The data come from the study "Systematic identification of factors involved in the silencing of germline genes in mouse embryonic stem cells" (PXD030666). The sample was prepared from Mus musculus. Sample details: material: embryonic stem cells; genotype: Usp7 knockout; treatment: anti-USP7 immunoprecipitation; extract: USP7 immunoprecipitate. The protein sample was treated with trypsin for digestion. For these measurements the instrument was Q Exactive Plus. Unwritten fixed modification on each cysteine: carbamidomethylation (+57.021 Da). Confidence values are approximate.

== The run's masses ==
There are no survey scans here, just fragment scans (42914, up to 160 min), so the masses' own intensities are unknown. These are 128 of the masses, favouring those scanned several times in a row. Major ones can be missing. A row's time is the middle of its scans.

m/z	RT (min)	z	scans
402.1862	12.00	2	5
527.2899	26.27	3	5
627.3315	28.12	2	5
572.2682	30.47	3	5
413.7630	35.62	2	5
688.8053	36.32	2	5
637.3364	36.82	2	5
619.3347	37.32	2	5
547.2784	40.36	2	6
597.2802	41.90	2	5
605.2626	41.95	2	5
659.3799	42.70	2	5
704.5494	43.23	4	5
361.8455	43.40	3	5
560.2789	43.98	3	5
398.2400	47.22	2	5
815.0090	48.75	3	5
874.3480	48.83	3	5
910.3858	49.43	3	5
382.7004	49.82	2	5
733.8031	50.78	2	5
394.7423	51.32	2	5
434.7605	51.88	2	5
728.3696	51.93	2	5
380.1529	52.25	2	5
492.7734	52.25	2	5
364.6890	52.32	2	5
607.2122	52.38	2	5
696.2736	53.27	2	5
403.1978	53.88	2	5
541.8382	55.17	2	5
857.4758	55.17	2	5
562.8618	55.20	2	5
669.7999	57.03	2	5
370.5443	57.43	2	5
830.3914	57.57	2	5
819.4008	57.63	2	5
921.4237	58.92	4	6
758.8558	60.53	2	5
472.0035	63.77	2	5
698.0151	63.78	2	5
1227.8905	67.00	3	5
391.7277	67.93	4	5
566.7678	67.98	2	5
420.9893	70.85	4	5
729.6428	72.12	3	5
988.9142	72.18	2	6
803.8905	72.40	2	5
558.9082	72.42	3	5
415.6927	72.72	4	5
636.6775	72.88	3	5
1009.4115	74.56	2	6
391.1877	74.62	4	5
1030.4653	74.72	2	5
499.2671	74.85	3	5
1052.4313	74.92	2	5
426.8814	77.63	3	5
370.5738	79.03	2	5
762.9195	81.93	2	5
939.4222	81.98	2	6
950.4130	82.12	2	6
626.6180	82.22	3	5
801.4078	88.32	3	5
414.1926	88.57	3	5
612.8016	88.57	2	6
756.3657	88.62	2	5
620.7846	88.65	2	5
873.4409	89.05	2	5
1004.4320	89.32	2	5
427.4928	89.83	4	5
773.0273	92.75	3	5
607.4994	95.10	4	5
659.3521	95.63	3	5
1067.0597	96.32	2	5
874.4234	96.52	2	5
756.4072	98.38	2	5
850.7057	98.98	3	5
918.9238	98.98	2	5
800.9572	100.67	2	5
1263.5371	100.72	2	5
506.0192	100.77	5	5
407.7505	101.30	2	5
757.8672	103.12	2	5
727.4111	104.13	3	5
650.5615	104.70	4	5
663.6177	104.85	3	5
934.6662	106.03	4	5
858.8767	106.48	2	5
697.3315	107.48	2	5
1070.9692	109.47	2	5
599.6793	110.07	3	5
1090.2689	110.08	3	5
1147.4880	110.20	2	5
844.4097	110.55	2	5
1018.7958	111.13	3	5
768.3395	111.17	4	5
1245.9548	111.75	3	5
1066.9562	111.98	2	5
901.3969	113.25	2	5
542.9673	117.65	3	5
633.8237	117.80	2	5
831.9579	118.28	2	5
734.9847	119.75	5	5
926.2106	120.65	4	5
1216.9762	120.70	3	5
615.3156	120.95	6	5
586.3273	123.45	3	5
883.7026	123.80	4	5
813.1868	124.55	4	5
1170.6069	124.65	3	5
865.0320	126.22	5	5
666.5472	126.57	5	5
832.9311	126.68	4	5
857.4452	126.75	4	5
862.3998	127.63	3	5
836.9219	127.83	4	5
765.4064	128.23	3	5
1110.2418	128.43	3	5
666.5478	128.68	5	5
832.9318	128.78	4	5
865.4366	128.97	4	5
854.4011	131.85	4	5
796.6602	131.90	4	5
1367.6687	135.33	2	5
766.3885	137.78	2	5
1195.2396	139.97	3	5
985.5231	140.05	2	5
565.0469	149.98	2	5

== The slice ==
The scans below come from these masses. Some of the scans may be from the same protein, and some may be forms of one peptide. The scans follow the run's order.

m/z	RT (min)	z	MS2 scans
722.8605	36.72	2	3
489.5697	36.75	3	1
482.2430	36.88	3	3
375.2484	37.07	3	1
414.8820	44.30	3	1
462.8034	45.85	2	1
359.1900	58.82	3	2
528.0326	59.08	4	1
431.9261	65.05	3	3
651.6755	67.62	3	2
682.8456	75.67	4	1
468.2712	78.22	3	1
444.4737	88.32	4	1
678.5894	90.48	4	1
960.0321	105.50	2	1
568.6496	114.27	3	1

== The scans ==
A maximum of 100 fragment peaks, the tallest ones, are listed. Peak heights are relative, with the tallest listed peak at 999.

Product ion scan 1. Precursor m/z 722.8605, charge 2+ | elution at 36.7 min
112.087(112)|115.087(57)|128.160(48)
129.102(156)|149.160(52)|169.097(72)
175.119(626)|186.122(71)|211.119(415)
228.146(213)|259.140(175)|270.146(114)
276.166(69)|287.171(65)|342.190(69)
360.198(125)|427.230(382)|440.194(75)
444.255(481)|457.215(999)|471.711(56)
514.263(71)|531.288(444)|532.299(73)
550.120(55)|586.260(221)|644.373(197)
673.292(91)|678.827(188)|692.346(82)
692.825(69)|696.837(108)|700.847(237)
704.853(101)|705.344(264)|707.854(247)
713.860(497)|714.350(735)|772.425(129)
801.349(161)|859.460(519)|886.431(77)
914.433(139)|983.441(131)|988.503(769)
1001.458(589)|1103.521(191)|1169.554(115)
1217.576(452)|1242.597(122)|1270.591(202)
Candidate: ARNDESQLSPATR (confident)
Protein: Plectin (Plec, Q9QXS1)
Identified fragments: [(112.087, "immonium R-NH3"), (169.097, "int. PA"), (175.119, "y1"), (211.119, "b2-NH3"), (228.146, "b2"), (259.140, "y2-NH3"), (270.146, "int. PAT"), (276.166, "y2"), (342.190, "b3"), (427.230, "y4-NH3"), (440.194, "b4-NH3"), (444.255, "y4"), (457.215, "b4"), (514.263, "y5-NH3"), (531.288, "y5"), (586.260, "b5"), (644.373, "y6"), (673.292, "b6"), (678.827, "y12-NH3++"), (713.860, "precursor-H2O++"), (714.350, "precursor-NH3++"), (772.425, "y7"), (801.349, "b7"), (859.460, "y8"), (886.431, "a8"), (914.433, "b8"), (983.441, "b9-H2O"), (988.503, "y9"), (1001.458, "b9"), (1103.521, "y10"), (1169.554, "b11"), (1217.576, "y11"), (1270.591, "b12")]

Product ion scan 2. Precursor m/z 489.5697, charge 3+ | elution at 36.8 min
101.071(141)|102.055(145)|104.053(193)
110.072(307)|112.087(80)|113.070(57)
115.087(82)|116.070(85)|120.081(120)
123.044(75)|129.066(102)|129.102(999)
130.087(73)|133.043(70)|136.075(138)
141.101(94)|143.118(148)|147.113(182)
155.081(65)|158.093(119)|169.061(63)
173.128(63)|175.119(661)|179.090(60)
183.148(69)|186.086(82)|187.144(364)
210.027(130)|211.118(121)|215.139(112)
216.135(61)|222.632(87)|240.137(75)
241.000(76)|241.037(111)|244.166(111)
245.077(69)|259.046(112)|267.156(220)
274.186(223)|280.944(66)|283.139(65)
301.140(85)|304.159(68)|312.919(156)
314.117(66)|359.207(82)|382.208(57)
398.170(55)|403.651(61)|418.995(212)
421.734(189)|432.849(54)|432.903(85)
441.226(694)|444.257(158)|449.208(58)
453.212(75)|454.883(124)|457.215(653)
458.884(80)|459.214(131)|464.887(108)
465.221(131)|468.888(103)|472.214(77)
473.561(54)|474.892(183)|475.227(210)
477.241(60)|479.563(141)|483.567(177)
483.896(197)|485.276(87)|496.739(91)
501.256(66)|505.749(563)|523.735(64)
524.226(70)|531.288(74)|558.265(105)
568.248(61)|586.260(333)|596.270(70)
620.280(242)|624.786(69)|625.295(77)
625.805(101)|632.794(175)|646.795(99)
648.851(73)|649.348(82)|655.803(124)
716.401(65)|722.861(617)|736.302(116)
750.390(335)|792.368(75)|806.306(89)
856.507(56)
Candidate: unknown

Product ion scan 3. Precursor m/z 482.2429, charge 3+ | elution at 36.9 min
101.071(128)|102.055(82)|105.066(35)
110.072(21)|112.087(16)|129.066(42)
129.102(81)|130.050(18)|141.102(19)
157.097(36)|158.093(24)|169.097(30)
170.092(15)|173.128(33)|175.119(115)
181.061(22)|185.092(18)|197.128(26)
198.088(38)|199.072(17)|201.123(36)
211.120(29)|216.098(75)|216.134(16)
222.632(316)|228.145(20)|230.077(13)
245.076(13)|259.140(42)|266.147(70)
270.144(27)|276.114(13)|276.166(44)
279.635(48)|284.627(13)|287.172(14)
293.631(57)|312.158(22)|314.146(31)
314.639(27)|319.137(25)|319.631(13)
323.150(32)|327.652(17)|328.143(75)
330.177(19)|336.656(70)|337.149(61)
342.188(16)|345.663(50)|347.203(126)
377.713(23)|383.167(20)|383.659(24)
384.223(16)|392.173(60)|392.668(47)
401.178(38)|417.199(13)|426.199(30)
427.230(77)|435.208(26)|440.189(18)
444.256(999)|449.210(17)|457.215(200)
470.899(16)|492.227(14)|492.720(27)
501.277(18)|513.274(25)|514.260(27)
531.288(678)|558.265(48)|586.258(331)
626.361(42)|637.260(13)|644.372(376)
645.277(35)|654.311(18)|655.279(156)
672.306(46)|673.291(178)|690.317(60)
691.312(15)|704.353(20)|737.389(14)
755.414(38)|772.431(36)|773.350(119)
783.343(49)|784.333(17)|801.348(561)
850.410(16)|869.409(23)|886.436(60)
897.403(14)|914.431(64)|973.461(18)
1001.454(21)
Same neutral mass as scan 1, in a different charge state and at about the same time. The peaks in common include that scan's b7, b8, y1, y2, y4, y5, y6 and y7.
Candidate: ARNDESQLSPATR (confident)
Protein: Plectin (Plec, Q9QXS1)
Identified fragments: [(101.071, "immonium Q"), (102.055, "immonium E"), (112.087, "immonium R-NH3"), (141.102, "int. PA-CO"), (157.097, "int. SP-CO"), (158.093, "y1-NH3"), (169.097, "int. PA"), (173.128, "int. LS-CO"), (175.119, "y1"), (185.092, "int. SP"), (198.088, "int. SQ-H2O"), (201.123, "int. LS"), (211.120, "b2-NH3"), (216.098, "int. SQ"), (222.632, "y4++"), (228.145, "b2"), (230.077, "int. ND"), (245.076, "int. DE"), (259.140, "y2-NH3"), (266.147, "y5++"), (270.144, "int. PAT"), (276.166, "y2"), (284.627, "b5-H2O++"), (293.631, "b5++"), (328.143, "b6-H2O++"), (330.177, "y3-NH3"), (337.149, "b6++"), (342.188, "b3"), (347.203, "y3"), (377.713, "y7-H2O++"), (392.173, "b7-H2O++"), (392.668, "b7-NH3++"), (401.178, "b7++"), (427.230, "y4-NH3"), (440.189, "b4-NH3"), (444.256, "y4"), (449.210, "b8-NH3++"), (457.215, "b4"), (492.227, "b9-H2O++"), (492.720, "b9-NH3++"), (513.274, "y5-H2O"), (514.260, "y5-NH3"), (531.288, "y5"), (558.265, "a5"), (586.258, "b5"), (626.361, "y6-H2O"), (644.372, "y6"), (655.279, "b6-H2O"), (673.291, "b6"), (772.431, "y7"), (773.350, "a7"), (783.343, "b7-H2O"), (801.348, "b7"), (886.436, "a8"), (897.403, "b8-NH3"), (914.431, "b8")]

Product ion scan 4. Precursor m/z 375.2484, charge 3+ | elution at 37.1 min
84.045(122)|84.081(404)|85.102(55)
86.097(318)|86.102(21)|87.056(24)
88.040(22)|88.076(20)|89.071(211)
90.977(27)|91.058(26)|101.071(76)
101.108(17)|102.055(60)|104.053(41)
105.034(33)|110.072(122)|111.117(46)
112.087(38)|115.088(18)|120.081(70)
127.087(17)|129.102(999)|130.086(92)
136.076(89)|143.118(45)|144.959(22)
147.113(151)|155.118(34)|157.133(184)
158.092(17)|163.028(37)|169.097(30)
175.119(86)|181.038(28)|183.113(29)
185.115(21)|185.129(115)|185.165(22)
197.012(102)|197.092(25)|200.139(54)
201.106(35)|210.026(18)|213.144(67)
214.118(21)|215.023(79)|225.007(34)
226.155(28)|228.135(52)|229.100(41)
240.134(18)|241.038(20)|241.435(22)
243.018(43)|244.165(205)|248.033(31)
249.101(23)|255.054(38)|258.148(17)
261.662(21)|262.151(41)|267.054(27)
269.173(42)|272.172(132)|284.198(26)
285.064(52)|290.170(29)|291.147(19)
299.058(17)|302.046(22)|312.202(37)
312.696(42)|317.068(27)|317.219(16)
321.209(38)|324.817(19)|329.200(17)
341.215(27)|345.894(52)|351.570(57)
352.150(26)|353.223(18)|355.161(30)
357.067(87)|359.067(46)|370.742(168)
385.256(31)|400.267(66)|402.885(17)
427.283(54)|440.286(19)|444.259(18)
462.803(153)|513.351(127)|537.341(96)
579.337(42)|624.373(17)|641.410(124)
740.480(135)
Candidate: AKAIVQLKPR (confident)
Protein: Plectin (Plec, Q9QXS1)
Identified fragments: [(84.045, "immonium Q-NH3"), (84.081, "immonium K-NH3"), (86.097, "immonium L/I"), (101.071, "immonium Q"), (101.108, "immonium K"), (112.087, "immonium R-NH3"), (127.087, "b3-H2O++"), (158.092, "y1-NH3"), (175.119, "y1"), (183.113, "b2-NH3"), (200.139, "b2"), (272.172, "y2"), (284.198, "int. AIV"), (312.696, "y5-NH3++"), (321.209, "y5++"), (351.570, "y9+++"), (370.742, "y6++"), (400.267, "y3"), (427.283, "y7++"), (462.803, "y8++"), (513.351, "y4"), (641.410, "y5"), (740.480, "y6")]

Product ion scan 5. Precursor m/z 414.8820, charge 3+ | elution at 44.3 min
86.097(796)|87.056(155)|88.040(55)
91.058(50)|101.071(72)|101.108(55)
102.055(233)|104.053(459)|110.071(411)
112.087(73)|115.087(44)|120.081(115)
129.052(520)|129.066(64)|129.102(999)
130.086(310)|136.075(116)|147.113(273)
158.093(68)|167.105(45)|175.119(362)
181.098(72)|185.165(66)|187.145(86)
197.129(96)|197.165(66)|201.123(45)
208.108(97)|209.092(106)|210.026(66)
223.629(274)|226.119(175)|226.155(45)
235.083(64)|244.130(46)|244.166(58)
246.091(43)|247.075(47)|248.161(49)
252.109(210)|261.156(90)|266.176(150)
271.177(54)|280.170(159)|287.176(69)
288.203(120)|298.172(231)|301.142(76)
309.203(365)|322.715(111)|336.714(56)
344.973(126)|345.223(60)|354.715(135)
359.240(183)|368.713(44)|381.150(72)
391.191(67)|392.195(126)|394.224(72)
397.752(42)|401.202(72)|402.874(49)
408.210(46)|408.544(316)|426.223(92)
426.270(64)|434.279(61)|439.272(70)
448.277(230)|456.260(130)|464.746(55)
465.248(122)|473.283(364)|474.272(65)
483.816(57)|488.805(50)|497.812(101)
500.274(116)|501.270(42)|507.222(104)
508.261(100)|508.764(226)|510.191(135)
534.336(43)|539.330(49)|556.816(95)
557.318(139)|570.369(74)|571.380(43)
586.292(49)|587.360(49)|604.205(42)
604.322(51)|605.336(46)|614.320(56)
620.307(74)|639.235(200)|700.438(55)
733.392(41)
Candidate: HKPM(+15.99)LIDMNK (confident)
Protein: Plectin (Plec, Q9QXS1)
Identified fragments: [(86.097, "immonium L/I"), (87.056, "immonium N"), (88.040, "immonium D"), (101.108, "immonium K"), (104.053, "immonium M"), (110.071, "immonium H"), (129.102, "y1-H2O"), (130.086, "y1-NH3"), (147.113, "y1"), (244.130, "y2-NH3"), (261.156, "y2"), (368.713, "b6++"), (392.195, "y3"), (426.223, "b7++"), (507.222, "y4"), (586.292, "int. PM(+15.99)LID"), (620.307, "y5"), (733.392, "y6")]
Further peaks fit a co-eluting peptide: NHEEEMNALR [z=3] - y1 175.119, b2 252.109, y2 288.203, y3 359.240, b3 381.150, y4 473.283, b4 510.191, y5 604.322, b5 639.235

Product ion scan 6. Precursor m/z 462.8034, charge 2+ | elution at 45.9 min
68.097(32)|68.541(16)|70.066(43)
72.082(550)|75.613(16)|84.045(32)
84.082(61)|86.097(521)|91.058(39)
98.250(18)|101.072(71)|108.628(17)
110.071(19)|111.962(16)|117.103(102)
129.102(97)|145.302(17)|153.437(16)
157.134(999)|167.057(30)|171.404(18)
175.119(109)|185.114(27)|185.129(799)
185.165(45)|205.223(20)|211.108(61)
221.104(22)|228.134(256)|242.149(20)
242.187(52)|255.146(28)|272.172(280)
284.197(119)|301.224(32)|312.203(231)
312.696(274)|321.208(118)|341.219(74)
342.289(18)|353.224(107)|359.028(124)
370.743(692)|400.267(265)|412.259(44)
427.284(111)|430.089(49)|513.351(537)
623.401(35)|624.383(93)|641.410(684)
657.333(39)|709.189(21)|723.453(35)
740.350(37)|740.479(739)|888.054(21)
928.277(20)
Compared with scan 4, this peptide measures about 199.13 Da lighter. Recurring here: scan 4's y2, y3, y4, y5, y5++, y6, y6++ and y7++.
Candidate: AIVQLKPR (confident)
Protein: Plectin (Plec, Q9QXS1)
Identified fragments: [(70.066, "immonium P"), (72.082, "immonium V"), (84.045, "immonium Q-NH3"), (84.082, "immonium K-NH3"), (86.097, "immonium L/I"), (101.072, "immonium Q"), (157.134, "a2"), (175.119, "y1"), (185.129, "b2"), (228.134, "int. VQ"), (242.149, "int. QL"), (242.187, "int. LK"), (255.146, "y2-NH3"), (272.172, "y2"), (284.197, "b3"), (312.696, "y5-NH3++"), (321.208, "y5++"), (341.219, "int. IVQ"), (370.743, "y6++"), (400.267, "y3"), (412.259, "b4"), (427.284, "y7++"), (513.351, "y4"), (624.383, "y5-NH3"), (641.410, "y5"), (723.453, "y6-NH3"), (740.479, "y6")]

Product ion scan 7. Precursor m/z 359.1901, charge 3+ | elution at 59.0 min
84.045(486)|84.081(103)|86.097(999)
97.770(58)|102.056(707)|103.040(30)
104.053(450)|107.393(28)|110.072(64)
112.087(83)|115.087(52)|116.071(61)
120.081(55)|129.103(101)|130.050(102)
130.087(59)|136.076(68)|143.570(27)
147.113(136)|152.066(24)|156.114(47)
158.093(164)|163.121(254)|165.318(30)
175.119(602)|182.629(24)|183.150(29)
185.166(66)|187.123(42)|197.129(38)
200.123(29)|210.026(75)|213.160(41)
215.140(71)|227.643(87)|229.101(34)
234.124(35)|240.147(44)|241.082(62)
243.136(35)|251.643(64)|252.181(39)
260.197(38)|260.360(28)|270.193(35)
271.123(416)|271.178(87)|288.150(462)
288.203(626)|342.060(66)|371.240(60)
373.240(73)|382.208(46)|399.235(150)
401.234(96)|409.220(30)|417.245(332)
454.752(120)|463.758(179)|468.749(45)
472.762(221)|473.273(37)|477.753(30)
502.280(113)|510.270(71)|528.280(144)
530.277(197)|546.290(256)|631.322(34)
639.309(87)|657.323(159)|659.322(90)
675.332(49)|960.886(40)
Candidate: MRIEEEIR (confident)
Protein: Plectin (Plec, Q9QXS1)
Identified fragments: [(84.045, "immonium E-H2O"), (86.097, "immonium L/I"), (102.056, "immonium E"), (104.053, "immonium M"), (112.087, "immonium R-NH3"), (158.093, "y1-NH3"), (175.119, "y1"), (200.123, "y3-H2O++"), (215.140, "int. IE-CO"), (243.136, "int. IE"), (270.193, "y2-H2O"), (271.123, "b2-NH3"), (271.178, "y2-NH3"), (288.150, "b2"), (288.203, "y2"), (373.240, "a3"), (399.235, "y3-H2O"), (401.234, "b3"), (417.245, "y3"), (463.758, "y7-H2O++"), (472.762, "y7++"), (502.280, "a4"), (528.280, "y4-H2O"), (530.277, "b4"), (546.290, "y4"), (631.322, "a5"), (657.323, "y5-H2O"), (659.322, "b5"), (675.332, "y5")]

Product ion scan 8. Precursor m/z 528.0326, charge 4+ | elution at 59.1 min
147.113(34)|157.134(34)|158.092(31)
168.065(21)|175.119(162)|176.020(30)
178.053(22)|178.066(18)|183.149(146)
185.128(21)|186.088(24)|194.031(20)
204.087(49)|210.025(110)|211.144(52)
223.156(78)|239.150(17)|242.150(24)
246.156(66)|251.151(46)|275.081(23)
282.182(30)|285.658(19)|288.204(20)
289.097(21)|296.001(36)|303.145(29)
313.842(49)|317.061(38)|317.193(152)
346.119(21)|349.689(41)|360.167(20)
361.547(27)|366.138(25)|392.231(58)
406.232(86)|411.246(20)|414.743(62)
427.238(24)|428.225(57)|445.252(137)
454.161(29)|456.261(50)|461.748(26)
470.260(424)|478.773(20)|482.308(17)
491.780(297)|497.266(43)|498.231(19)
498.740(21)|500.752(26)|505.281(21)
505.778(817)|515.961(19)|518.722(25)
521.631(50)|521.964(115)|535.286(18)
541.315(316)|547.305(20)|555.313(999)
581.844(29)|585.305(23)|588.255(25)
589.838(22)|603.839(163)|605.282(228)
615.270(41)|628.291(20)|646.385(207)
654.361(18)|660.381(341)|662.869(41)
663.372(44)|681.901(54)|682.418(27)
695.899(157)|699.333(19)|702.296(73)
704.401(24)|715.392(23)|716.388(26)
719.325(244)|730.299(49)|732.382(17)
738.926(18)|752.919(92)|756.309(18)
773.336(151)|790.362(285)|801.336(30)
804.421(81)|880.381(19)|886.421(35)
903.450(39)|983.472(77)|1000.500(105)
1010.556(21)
Candidate: RRQEQIQAVPIANCQAAR (confident)
Protein: Plectin (Plec, Q9QXS1)
Identified fragments: [(157.134, "int. IA-CO"), (158.092, "y1-NH3"), (175.119, "y1"), (183.149, "int. PI-CO"), (185.128, "int. IA"), (186.088, "int. AN"), (211.144, "int. PI"), (242.150, "int. QI"), (246.156, "y2"), (275.081, "int. NC"), (282.182, "int. PIA"), (285.658, "b4++"), (289.097, "int. CQ"), (303.145, "y5++"), (313.842, "b7+++"), (317.193, "y3"), (346.119, "int. ANC"), (349.689, "b5++"), (360.167, "y6++"), (406.232, "b6++"), (427.238, "y4-H2O"), (428.225, "y4-NH3"), (445.252, "y4"), (461.748, "b7-NH3++"), (470.260, "b7++"), (497.266, "b8-NH3++"), (500.752, "y9++"), (505.778, "b8++"), (555.313, "b9++"), (588.255, "y5-NH3"), (603.839, "b10++"), (605.282, "y5"), (660.381, "b11++"), (695.899, "b12++"), (702.296, "y6-NH3"), (719.325, "y6"), (752.919, "b13++"), (773.336, "y7-NH3"), (790.362, "y7"), (886.421, "y8-NH3"), (903.450, "y8"), (983.472, "y9-NH3"), (1000.500, "y9"), (1010.556, "b8")]

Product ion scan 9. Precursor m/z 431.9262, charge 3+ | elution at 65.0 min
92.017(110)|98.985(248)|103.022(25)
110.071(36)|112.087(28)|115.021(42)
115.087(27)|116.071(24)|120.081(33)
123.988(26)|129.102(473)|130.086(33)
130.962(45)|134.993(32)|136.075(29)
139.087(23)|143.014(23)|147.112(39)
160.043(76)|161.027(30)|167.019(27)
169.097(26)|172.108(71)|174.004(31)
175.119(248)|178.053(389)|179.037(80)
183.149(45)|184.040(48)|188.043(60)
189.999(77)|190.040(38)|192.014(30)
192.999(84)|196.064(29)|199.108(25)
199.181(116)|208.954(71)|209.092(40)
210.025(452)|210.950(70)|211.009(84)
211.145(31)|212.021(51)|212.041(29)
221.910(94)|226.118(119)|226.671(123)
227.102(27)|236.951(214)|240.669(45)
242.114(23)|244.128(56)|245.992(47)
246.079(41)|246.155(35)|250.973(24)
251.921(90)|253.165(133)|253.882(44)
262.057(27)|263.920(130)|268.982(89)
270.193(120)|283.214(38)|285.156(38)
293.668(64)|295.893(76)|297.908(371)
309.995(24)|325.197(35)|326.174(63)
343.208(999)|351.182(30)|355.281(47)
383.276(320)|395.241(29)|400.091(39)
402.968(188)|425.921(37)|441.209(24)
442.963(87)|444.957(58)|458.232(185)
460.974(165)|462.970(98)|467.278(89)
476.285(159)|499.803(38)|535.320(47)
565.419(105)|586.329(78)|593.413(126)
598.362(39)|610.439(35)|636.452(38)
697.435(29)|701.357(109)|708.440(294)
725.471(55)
Candidate: LRLPLDKDPAR (confident)
Protein: Plectin (Plec, Q9QXS1)
Identified fragments: [(112.087, "immonium R-NH3"), (172.108, "y3++"), (175.119, "y1"), (240.669, "b4++"), (246.155, "y2"), (253.165, "b2-NH3"), (270.193, "b2"), (285.156, "y5-NH3++"), (293.668, "y5++"), (325.197, "y3-H2O"), (343.208, "y3"), (351.182, "y6++"), (355.281, "a3"), (383.276, "b3"), (425.921, "precursor-H2O+++"), (441.209, "y4-NH3"), (458.232, "y4"), (467.278, "b8-H2O++"), (476.285, "b8++"), (565.419, "a5"), (586.329, "y5"), (593.413, "b5"), (701.357, "y6"), (708.440, "b6")]

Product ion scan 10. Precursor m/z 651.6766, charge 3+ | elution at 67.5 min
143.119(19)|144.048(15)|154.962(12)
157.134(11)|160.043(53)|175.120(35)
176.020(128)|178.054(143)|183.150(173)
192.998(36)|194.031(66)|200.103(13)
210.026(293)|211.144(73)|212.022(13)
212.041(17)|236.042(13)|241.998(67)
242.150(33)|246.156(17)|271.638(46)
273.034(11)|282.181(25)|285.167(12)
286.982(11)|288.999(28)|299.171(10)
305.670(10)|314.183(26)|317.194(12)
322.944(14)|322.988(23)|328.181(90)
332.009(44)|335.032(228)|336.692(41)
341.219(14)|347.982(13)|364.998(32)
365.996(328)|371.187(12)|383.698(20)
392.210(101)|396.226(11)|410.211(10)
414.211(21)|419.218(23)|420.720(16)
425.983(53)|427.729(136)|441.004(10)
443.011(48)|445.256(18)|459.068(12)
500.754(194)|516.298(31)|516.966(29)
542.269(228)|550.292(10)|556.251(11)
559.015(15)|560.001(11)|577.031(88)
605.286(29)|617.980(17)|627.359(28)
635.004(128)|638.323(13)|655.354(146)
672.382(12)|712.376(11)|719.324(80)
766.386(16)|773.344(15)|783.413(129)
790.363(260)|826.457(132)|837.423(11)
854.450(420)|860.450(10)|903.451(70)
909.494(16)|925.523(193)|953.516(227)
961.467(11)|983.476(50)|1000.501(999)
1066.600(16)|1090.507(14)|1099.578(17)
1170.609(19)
Compared with scan 8, this peptide measures about 156.09 Da lighter. Recurring here: scan 8's y3, y4, y5, y6, y7, y8, y9 and y9++. Moved by the same mass, divided by the ion's charge: scan 8's b5++ to 271.638 (b4++ here), b6++ to 328.181 (b5++ here), b7++ to 392.210 (b6++ here), b8 to 854.450 (b7 here), b8++ to 427.729 (b7++ here).
Candidate: RQEQIQAVPIANCQAAR (confident)
Protein: Plectin (Plec, Q9QXS1)
Identified fragments: [(175.120, "y1"), (183.150, "int. PI-CO"), (200.103, "int. QA"), (211.144, "int. PI"), (242.150, "int. QI"), (246.156, "y2"), (271.638, "b4++"), (282.181, "int. PIA"), (285.167, "b2"), (299.171, "int. QAV"), (317.194, "y3"), (328.181, "b5++"), (383.698, "b6-NH3++"), (392.210, "b6++"), (396.226, "int. QAVP"), (414.211, "b3"), (419.218, "b7-NH3++"), (427.729, "b7++"), (445.256, "y4"), (500.754, "y9++"), (542.269, "b4"), (550.292, "y10++"), (605.286, "y5"), (627.359, "a5"), (638.323, "b5-NH3"), (655.354, "b5"), (719.324, "y6"), (766.386, "b6-NH3"), (773.344, "y7-NH3"), (783.413, "b6"), (790.363, "y7"), (826.457, "a7"), (837.423, "b7-NH3"), (854.450, "b7"), (903.451, "y8"), (925.523, "a8"), (953.516, "b8"), (983.476, "y9-NH3"), (1000.501, "y9"), (1099.578, "y10"), (1170.609, "y11")]

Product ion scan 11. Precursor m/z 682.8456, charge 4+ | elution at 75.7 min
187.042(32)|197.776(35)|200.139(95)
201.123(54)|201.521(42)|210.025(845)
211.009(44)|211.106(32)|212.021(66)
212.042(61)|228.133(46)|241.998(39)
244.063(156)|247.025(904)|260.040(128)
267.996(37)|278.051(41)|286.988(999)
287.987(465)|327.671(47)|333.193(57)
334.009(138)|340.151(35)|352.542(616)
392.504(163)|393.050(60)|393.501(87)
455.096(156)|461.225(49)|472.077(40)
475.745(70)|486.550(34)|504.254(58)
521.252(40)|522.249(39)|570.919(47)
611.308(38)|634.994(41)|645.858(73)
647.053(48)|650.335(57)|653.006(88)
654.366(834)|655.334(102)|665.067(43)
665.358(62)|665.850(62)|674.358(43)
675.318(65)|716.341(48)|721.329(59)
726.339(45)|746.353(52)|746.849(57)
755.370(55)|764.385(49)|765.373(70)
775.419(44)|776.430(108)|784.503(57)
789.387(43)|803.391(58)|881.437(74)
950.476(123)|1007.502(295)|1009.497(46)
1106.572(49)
Candidate: QVEVTVHKGDQCQLVGPAQPSHWK (probable)
Protein: Plectin (Plec, Q9QXS1)
Identified fragments: [(200.139, "a2"), (211.106, "b2-NH3"), (228.133, "b2"), (327.671, "y5++"), (333.193, "y2"), (340.151, "b3-NH3"), (461.225, "b12+++"), (475.745, "y8++"), (504.254, "y9++"), (611.308, "b11++"), (665.358, "y12-H2O++"), (665.850, "y12-NH3++"), (674.358, "y12++"), (746.353, "b13-H2O++"), (746.849, "b13-NH3++"), (755.370, "b13++"), (764.385, "y6-H2O"), (765.373, "y6-NH3"), (775.419, "b7-H2O"), (803.391, "b14-NH3++"), (881.437, "b16-NH3++"), (950.476, "y8"), (1007.502, "y9"), (1106.572, "y10")]

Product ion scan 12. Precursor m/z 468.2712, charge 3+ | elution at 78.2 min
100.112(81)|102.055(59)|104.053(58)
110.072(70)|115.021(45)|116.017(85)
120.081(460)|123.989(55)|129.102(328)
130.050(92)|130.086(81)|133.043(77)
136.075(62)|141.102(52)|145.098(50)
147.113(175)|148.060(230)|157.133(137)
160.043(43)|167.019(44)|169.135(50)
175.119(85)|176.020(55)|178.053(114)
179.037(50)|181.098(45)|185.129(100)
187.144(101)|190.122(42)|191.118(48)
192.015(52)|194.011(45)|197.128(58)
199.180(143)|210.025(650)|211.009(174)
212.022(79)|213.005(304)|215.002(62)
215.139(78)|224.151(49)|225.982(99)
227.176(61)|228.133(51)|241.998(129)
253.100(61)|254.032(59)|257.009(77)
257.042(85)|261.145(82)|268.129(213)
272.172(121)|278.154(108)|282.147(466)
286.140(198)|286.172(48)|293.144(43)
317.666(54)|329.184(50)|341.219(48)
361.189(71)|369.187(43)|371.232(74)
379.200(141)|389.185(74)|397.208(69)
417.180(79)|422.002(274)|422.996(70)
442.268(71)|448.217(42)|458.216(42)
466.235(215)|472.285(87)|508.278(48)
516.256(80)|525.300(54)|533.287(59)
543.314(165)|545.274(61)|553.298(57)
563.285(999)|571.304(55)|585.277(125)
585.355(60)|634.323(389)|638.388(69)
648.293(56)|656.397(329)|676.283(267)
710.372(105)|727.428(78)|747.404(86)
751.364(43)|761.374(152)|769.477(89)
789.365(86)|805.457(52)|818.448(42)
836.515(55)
Candidate: LTEKLAAISEATR (probable)
Protein: Plectin (Plec, Q9QXS1)
Identified fragments: [(102.055, "immonium E"), (175.119, "y1"), (187.144, "a2"), (197.128, "b2-H2O"), (215.139, "b2"), (228.133, "b4-NH3++"), (282.147, "y5++"), (371.232, "int. EKL"), (442.268, "int. EKLA"), (472.285, "b4"), (545.274, "y5-H2O"), (563.285, "y5"), (585.355, "b5"), (638.388, "b6-H2O"), (656.397, "b6"), (727.428, "b7"), (747.404, "y7"), (818.448, "y8")]

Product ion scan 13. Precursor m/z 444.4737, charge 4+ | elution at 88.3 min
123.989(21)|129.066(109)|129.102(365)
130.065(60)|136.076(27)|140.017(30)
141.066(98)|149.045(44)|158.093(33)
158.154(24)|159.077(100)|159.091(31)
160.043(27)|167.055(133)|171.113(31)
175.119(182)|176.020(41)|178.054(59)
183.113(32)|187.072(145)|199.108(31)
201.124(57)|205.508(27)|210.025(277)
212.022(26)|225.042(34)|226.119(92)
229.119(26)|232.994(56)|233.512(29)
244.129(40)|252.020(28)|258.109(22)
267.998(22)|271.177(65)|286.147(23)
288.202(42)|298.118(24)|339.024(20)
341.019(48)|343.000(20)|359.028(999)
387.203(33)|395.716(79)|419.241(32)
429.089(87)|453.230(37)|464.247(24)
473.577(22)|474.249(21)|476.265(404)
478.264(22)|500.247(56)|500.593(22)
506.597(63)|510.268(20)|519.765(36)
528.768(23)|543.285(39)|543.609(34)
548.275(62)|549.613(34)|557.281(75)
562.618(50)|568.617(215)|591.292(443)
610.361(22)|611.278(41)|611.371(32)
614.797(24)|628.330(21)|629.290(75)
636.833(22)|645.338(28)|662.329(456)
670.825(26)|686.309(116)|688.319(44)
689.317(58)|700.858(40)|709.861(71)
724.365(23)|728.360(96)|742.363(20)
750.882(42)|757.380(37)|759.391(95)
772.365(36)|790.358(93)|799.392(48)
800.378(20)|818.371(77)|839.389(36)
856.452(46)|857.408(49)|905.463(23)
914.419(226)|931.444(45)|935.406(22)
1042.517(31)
Candidate: AGEVERDLDKADGMIR (confident)
Protein: Plectin (Plec, Q9QXS1)
Identified fragments: [(129.066, "b2"), (158.093, "y1-NH3"), (175.119, "y1"), (258.109, "b3"), (271.177, "y2-NH3"), (288.202, "y2"), (387.203, "y7-NH3++"), (395.716, "y7++"), (419.241, "y3"), (453.230, "y8++"), (473.577, "y12+++"), (476.265, "y4"), (500.247, "int. VERD"), (506.597, "y13+++"), (548.275, "b10-H2O++"), (549.613, "y14+++"), (557.281, "b10++"), (568.617, "y15+++"), (591.292, "y5"), (645.338, "y11++"), (662.329, "y6"), (700.858, "y12-H2O++"), (709.861, "y12++"), (750.882, "y13-NH3++"), (759.391, "y13++")]

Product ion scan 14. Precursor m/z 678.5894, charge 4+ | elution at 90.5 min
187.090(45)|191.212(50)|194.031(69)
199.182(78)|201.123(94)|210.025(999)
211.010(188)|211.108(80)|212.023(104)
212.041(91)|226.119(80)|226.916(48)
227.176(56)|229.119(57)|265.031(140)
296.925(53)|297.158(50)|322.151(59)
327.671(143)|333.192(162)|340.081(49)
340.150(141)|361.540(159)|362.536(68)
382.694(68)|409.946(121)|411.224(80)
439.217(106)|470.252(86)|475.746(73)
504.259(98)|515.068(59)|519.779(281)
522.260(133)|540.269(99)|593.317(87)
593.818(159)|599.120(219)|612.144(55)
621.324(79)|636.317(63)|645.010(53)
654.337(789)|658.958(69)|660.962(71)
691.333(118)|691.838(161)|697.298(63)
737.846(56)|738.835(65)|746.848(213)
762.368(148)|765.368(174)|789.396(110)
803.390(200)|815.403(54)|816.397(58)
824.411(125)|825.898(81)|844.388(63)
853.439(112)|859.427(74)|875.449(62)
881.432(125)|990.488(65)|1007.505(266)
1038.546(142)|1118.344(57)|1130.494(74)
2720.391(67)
Against scan 11, the neutral mass is about 17.02 Da lighter. Shared peaks include that scan's y2, y5++, y8++, y9 and y9++. Shifted by that mass, divided by the ion's charge: that scan's b2 to 211.108, b13++ to 746.848.
Candidate: (-17.03)-QVEVTVHKGDQCQLVGPAQPSHWK (confident)
Protein: Plectin (Plec, Q9QXS1)
Identified fragments: [(211.108, "b2"), (226.119, "int. GPA"), (297.158, "int. PAQ"), (322.151, "int. PSH"), (327.671, "y5++"), (333.192, "y2"), (340.150, "b3"), (382.694, "y6-H2O++"), (411.224, "a4"), (439.217, "b4"), (470.252, "y3"), (475.746, "y8++"), (504.259, "y9++"), (522.260, "b5-H2O"), (540.269, "b5"), (621.324, "b6-H2O"), (654.337, "y5"), (737.846, "b13-H2O++"), (746.848, "b13++"), (765.368, "y6-NH3"), (803.390, "b14++"), (853.439, "y7"), (881.432, "b16++"), (990.488, "y9-NH3"), (1007.505, "y9")]

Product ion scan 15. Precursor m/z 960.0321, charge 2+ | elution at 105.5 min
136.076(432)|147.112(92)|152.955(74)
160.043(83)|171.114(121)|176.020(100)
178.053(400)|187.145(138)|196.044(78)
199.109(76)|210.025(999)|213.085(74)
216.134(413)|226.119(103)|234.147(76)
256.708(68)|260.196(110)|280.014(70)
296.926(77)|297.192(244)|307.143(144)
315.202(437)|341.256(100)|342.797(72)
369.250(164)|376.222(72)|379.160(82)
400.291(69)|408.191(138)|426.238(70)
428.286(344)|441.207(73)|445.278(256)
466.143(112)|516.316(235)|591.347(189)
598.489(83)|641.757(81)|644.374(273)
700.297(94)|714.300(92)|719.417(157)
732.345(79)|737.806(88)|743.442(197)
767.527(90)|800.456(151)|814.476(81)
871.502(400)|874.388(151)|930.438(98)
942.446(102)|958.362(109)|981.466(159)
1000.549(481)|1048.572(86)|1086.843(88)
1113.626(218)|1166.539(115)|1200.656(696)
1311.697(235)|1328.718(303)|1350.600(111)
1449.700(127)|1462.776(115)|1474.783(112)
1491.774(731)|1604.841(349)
Candidate: SKVIYQSLEGAVQAGQLK (confident)
Protein: Plectin (Plec, Q9QXS1)
Identified fragments: [(136.076, "immonium Y"), (147.112, "y1"), (171.114, "int. AV"), (199.109, "b2-NH3"), (216.134, "b2"), (260.196, "y2"), (297.192, "b3-H2O"), (315.202, "b3"), (341.256, "int. KVI"), (376.222, "int. VIY"), (379.160, "int. YQS"), (400.291, "a4"), (428.286, "b4"), (445.278, "y4"), (516.316, "y5"), (591.347, "b5"), (644.374, "y6"), (719.417, "b6"), (743.442, "y7"), (814.476, "y8"), (871.502, "y9"), (1000.549, "y10"), (1048.572, "b9"), (1113.626, "y11"), (1200.656, "y12"), (1311.697, "y13-NH3"), (1328.718, "y13"), (1474.783, "b14"), (1491.774, "y14"), (1604.841, "y15")]

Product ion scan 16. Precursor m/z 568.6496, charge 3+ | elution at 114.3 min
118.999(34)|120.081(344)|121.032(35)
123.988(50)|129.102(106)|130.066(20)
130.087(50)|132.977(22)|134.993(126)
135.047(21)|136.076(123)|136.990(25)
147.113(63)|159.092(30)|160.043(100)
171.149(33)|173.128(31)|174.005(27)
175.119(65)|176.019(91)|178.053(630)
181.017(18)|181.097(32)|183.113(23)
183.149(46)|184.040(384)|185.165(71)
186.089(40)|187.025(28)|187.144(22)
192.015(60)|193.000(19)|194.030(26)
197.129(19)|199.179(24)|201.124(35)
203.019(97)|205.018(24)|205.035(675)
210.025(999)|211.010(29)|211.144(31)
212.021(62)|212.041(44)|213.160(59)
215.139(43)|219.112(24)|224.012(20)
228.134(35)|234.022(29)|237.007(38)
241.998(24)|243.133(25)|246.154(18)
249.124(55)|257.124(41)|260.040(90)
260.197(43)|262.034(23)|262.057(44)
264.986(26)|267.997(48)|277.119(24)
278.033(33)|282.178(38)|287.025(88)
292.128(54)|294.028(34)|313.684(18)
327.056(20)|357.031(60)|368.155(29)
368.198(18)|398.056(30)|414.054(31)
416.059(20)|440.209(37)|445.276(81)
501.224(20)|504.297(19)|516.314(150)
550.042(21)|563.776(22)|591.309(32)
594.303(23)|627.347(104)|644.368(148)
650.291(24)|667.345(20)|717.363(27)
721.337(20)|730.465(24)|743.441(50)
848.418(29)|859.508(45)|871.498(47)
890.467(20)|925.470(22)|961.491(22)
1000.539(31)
Relative to scan 15, the neutral mass is about 215.12 Da lighter. Shared peaks include scan 15's y1, y2, y4, y5, y6, y7, y9 and y10. Moved by the same mass: scan 15's b4 to 213.160 (b2 here).
Candidate: VIYQSLEGAVQAGQLK (confident)
Protein: Plectin (Plec, Q9QXS1)
Identified fragments: [(129.102, "y1-H2O"), (130.087, "y1-NH3"), (136.076, "immonium Y"), (147.113, "y1"), (185.165, "a2"), (213.160, "b2"), (260.197, "y2"), (445.276, "y4"), (516.314, "y5"), (591.309, "b5"), (627.347, "y6-NH3"), (644.368, "y6"), (743.441, "y7"), (871.498, "y9"), (890.467, "b8"), (961.491, "b9"), (1000.539, "y10")]

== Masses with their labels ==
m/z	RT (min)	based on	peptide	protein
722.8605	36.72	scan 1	ARNDESQLSPATR	Plec
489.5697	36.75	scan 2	no label	-
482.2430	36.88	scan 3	ARNDESQLSPATR	Plec
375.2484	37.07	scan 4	AKAIVQLKPR	Plec
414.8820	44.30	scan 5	HKPM(+15.99)LIDMNK	Plec
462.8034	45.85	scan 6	AIVQLKPR	Plec
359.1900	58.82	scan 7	MRIEEEIR	Plec
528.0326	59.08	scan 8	RRQEQIQAVPIANCQAAR	Plec
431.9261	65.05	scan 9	LRLPLDKDPAR	Plec
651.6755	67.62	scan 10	RQEQIQAVPIANCQAAR	Plec
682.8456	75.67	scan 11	QVEVTVHKGDQCQLVGPAQPSHWK	Plec
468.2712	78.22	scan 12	LTEKLAAISEATR	Plec
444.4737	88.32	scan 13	AGEVERDLDKADGMIR	Plec
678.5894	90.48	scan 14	(-17.03)-QVEVTVHKGDQCQLVGPAQPSHWK	Plec
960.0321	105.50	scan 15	SKVIYQSLEGAVQAGQLK	Plec
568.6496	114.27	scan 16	VIYQSLEGAVQAGQLK	Plec

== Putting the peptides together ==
- Scans 1, 3, 4, 5, 6, 7, 8, 9, 10, 11, 12, 13, 14, 15 and 16: 13 peptides of Plectin (Plec, Q9QXS1). These scans cover residues 348-357, 487-504, 583-598, 720-732, 933-942, 962-985, 1152-1162, 1373-1390, 1593-1600 and 1980-1992 of its 4691 residues.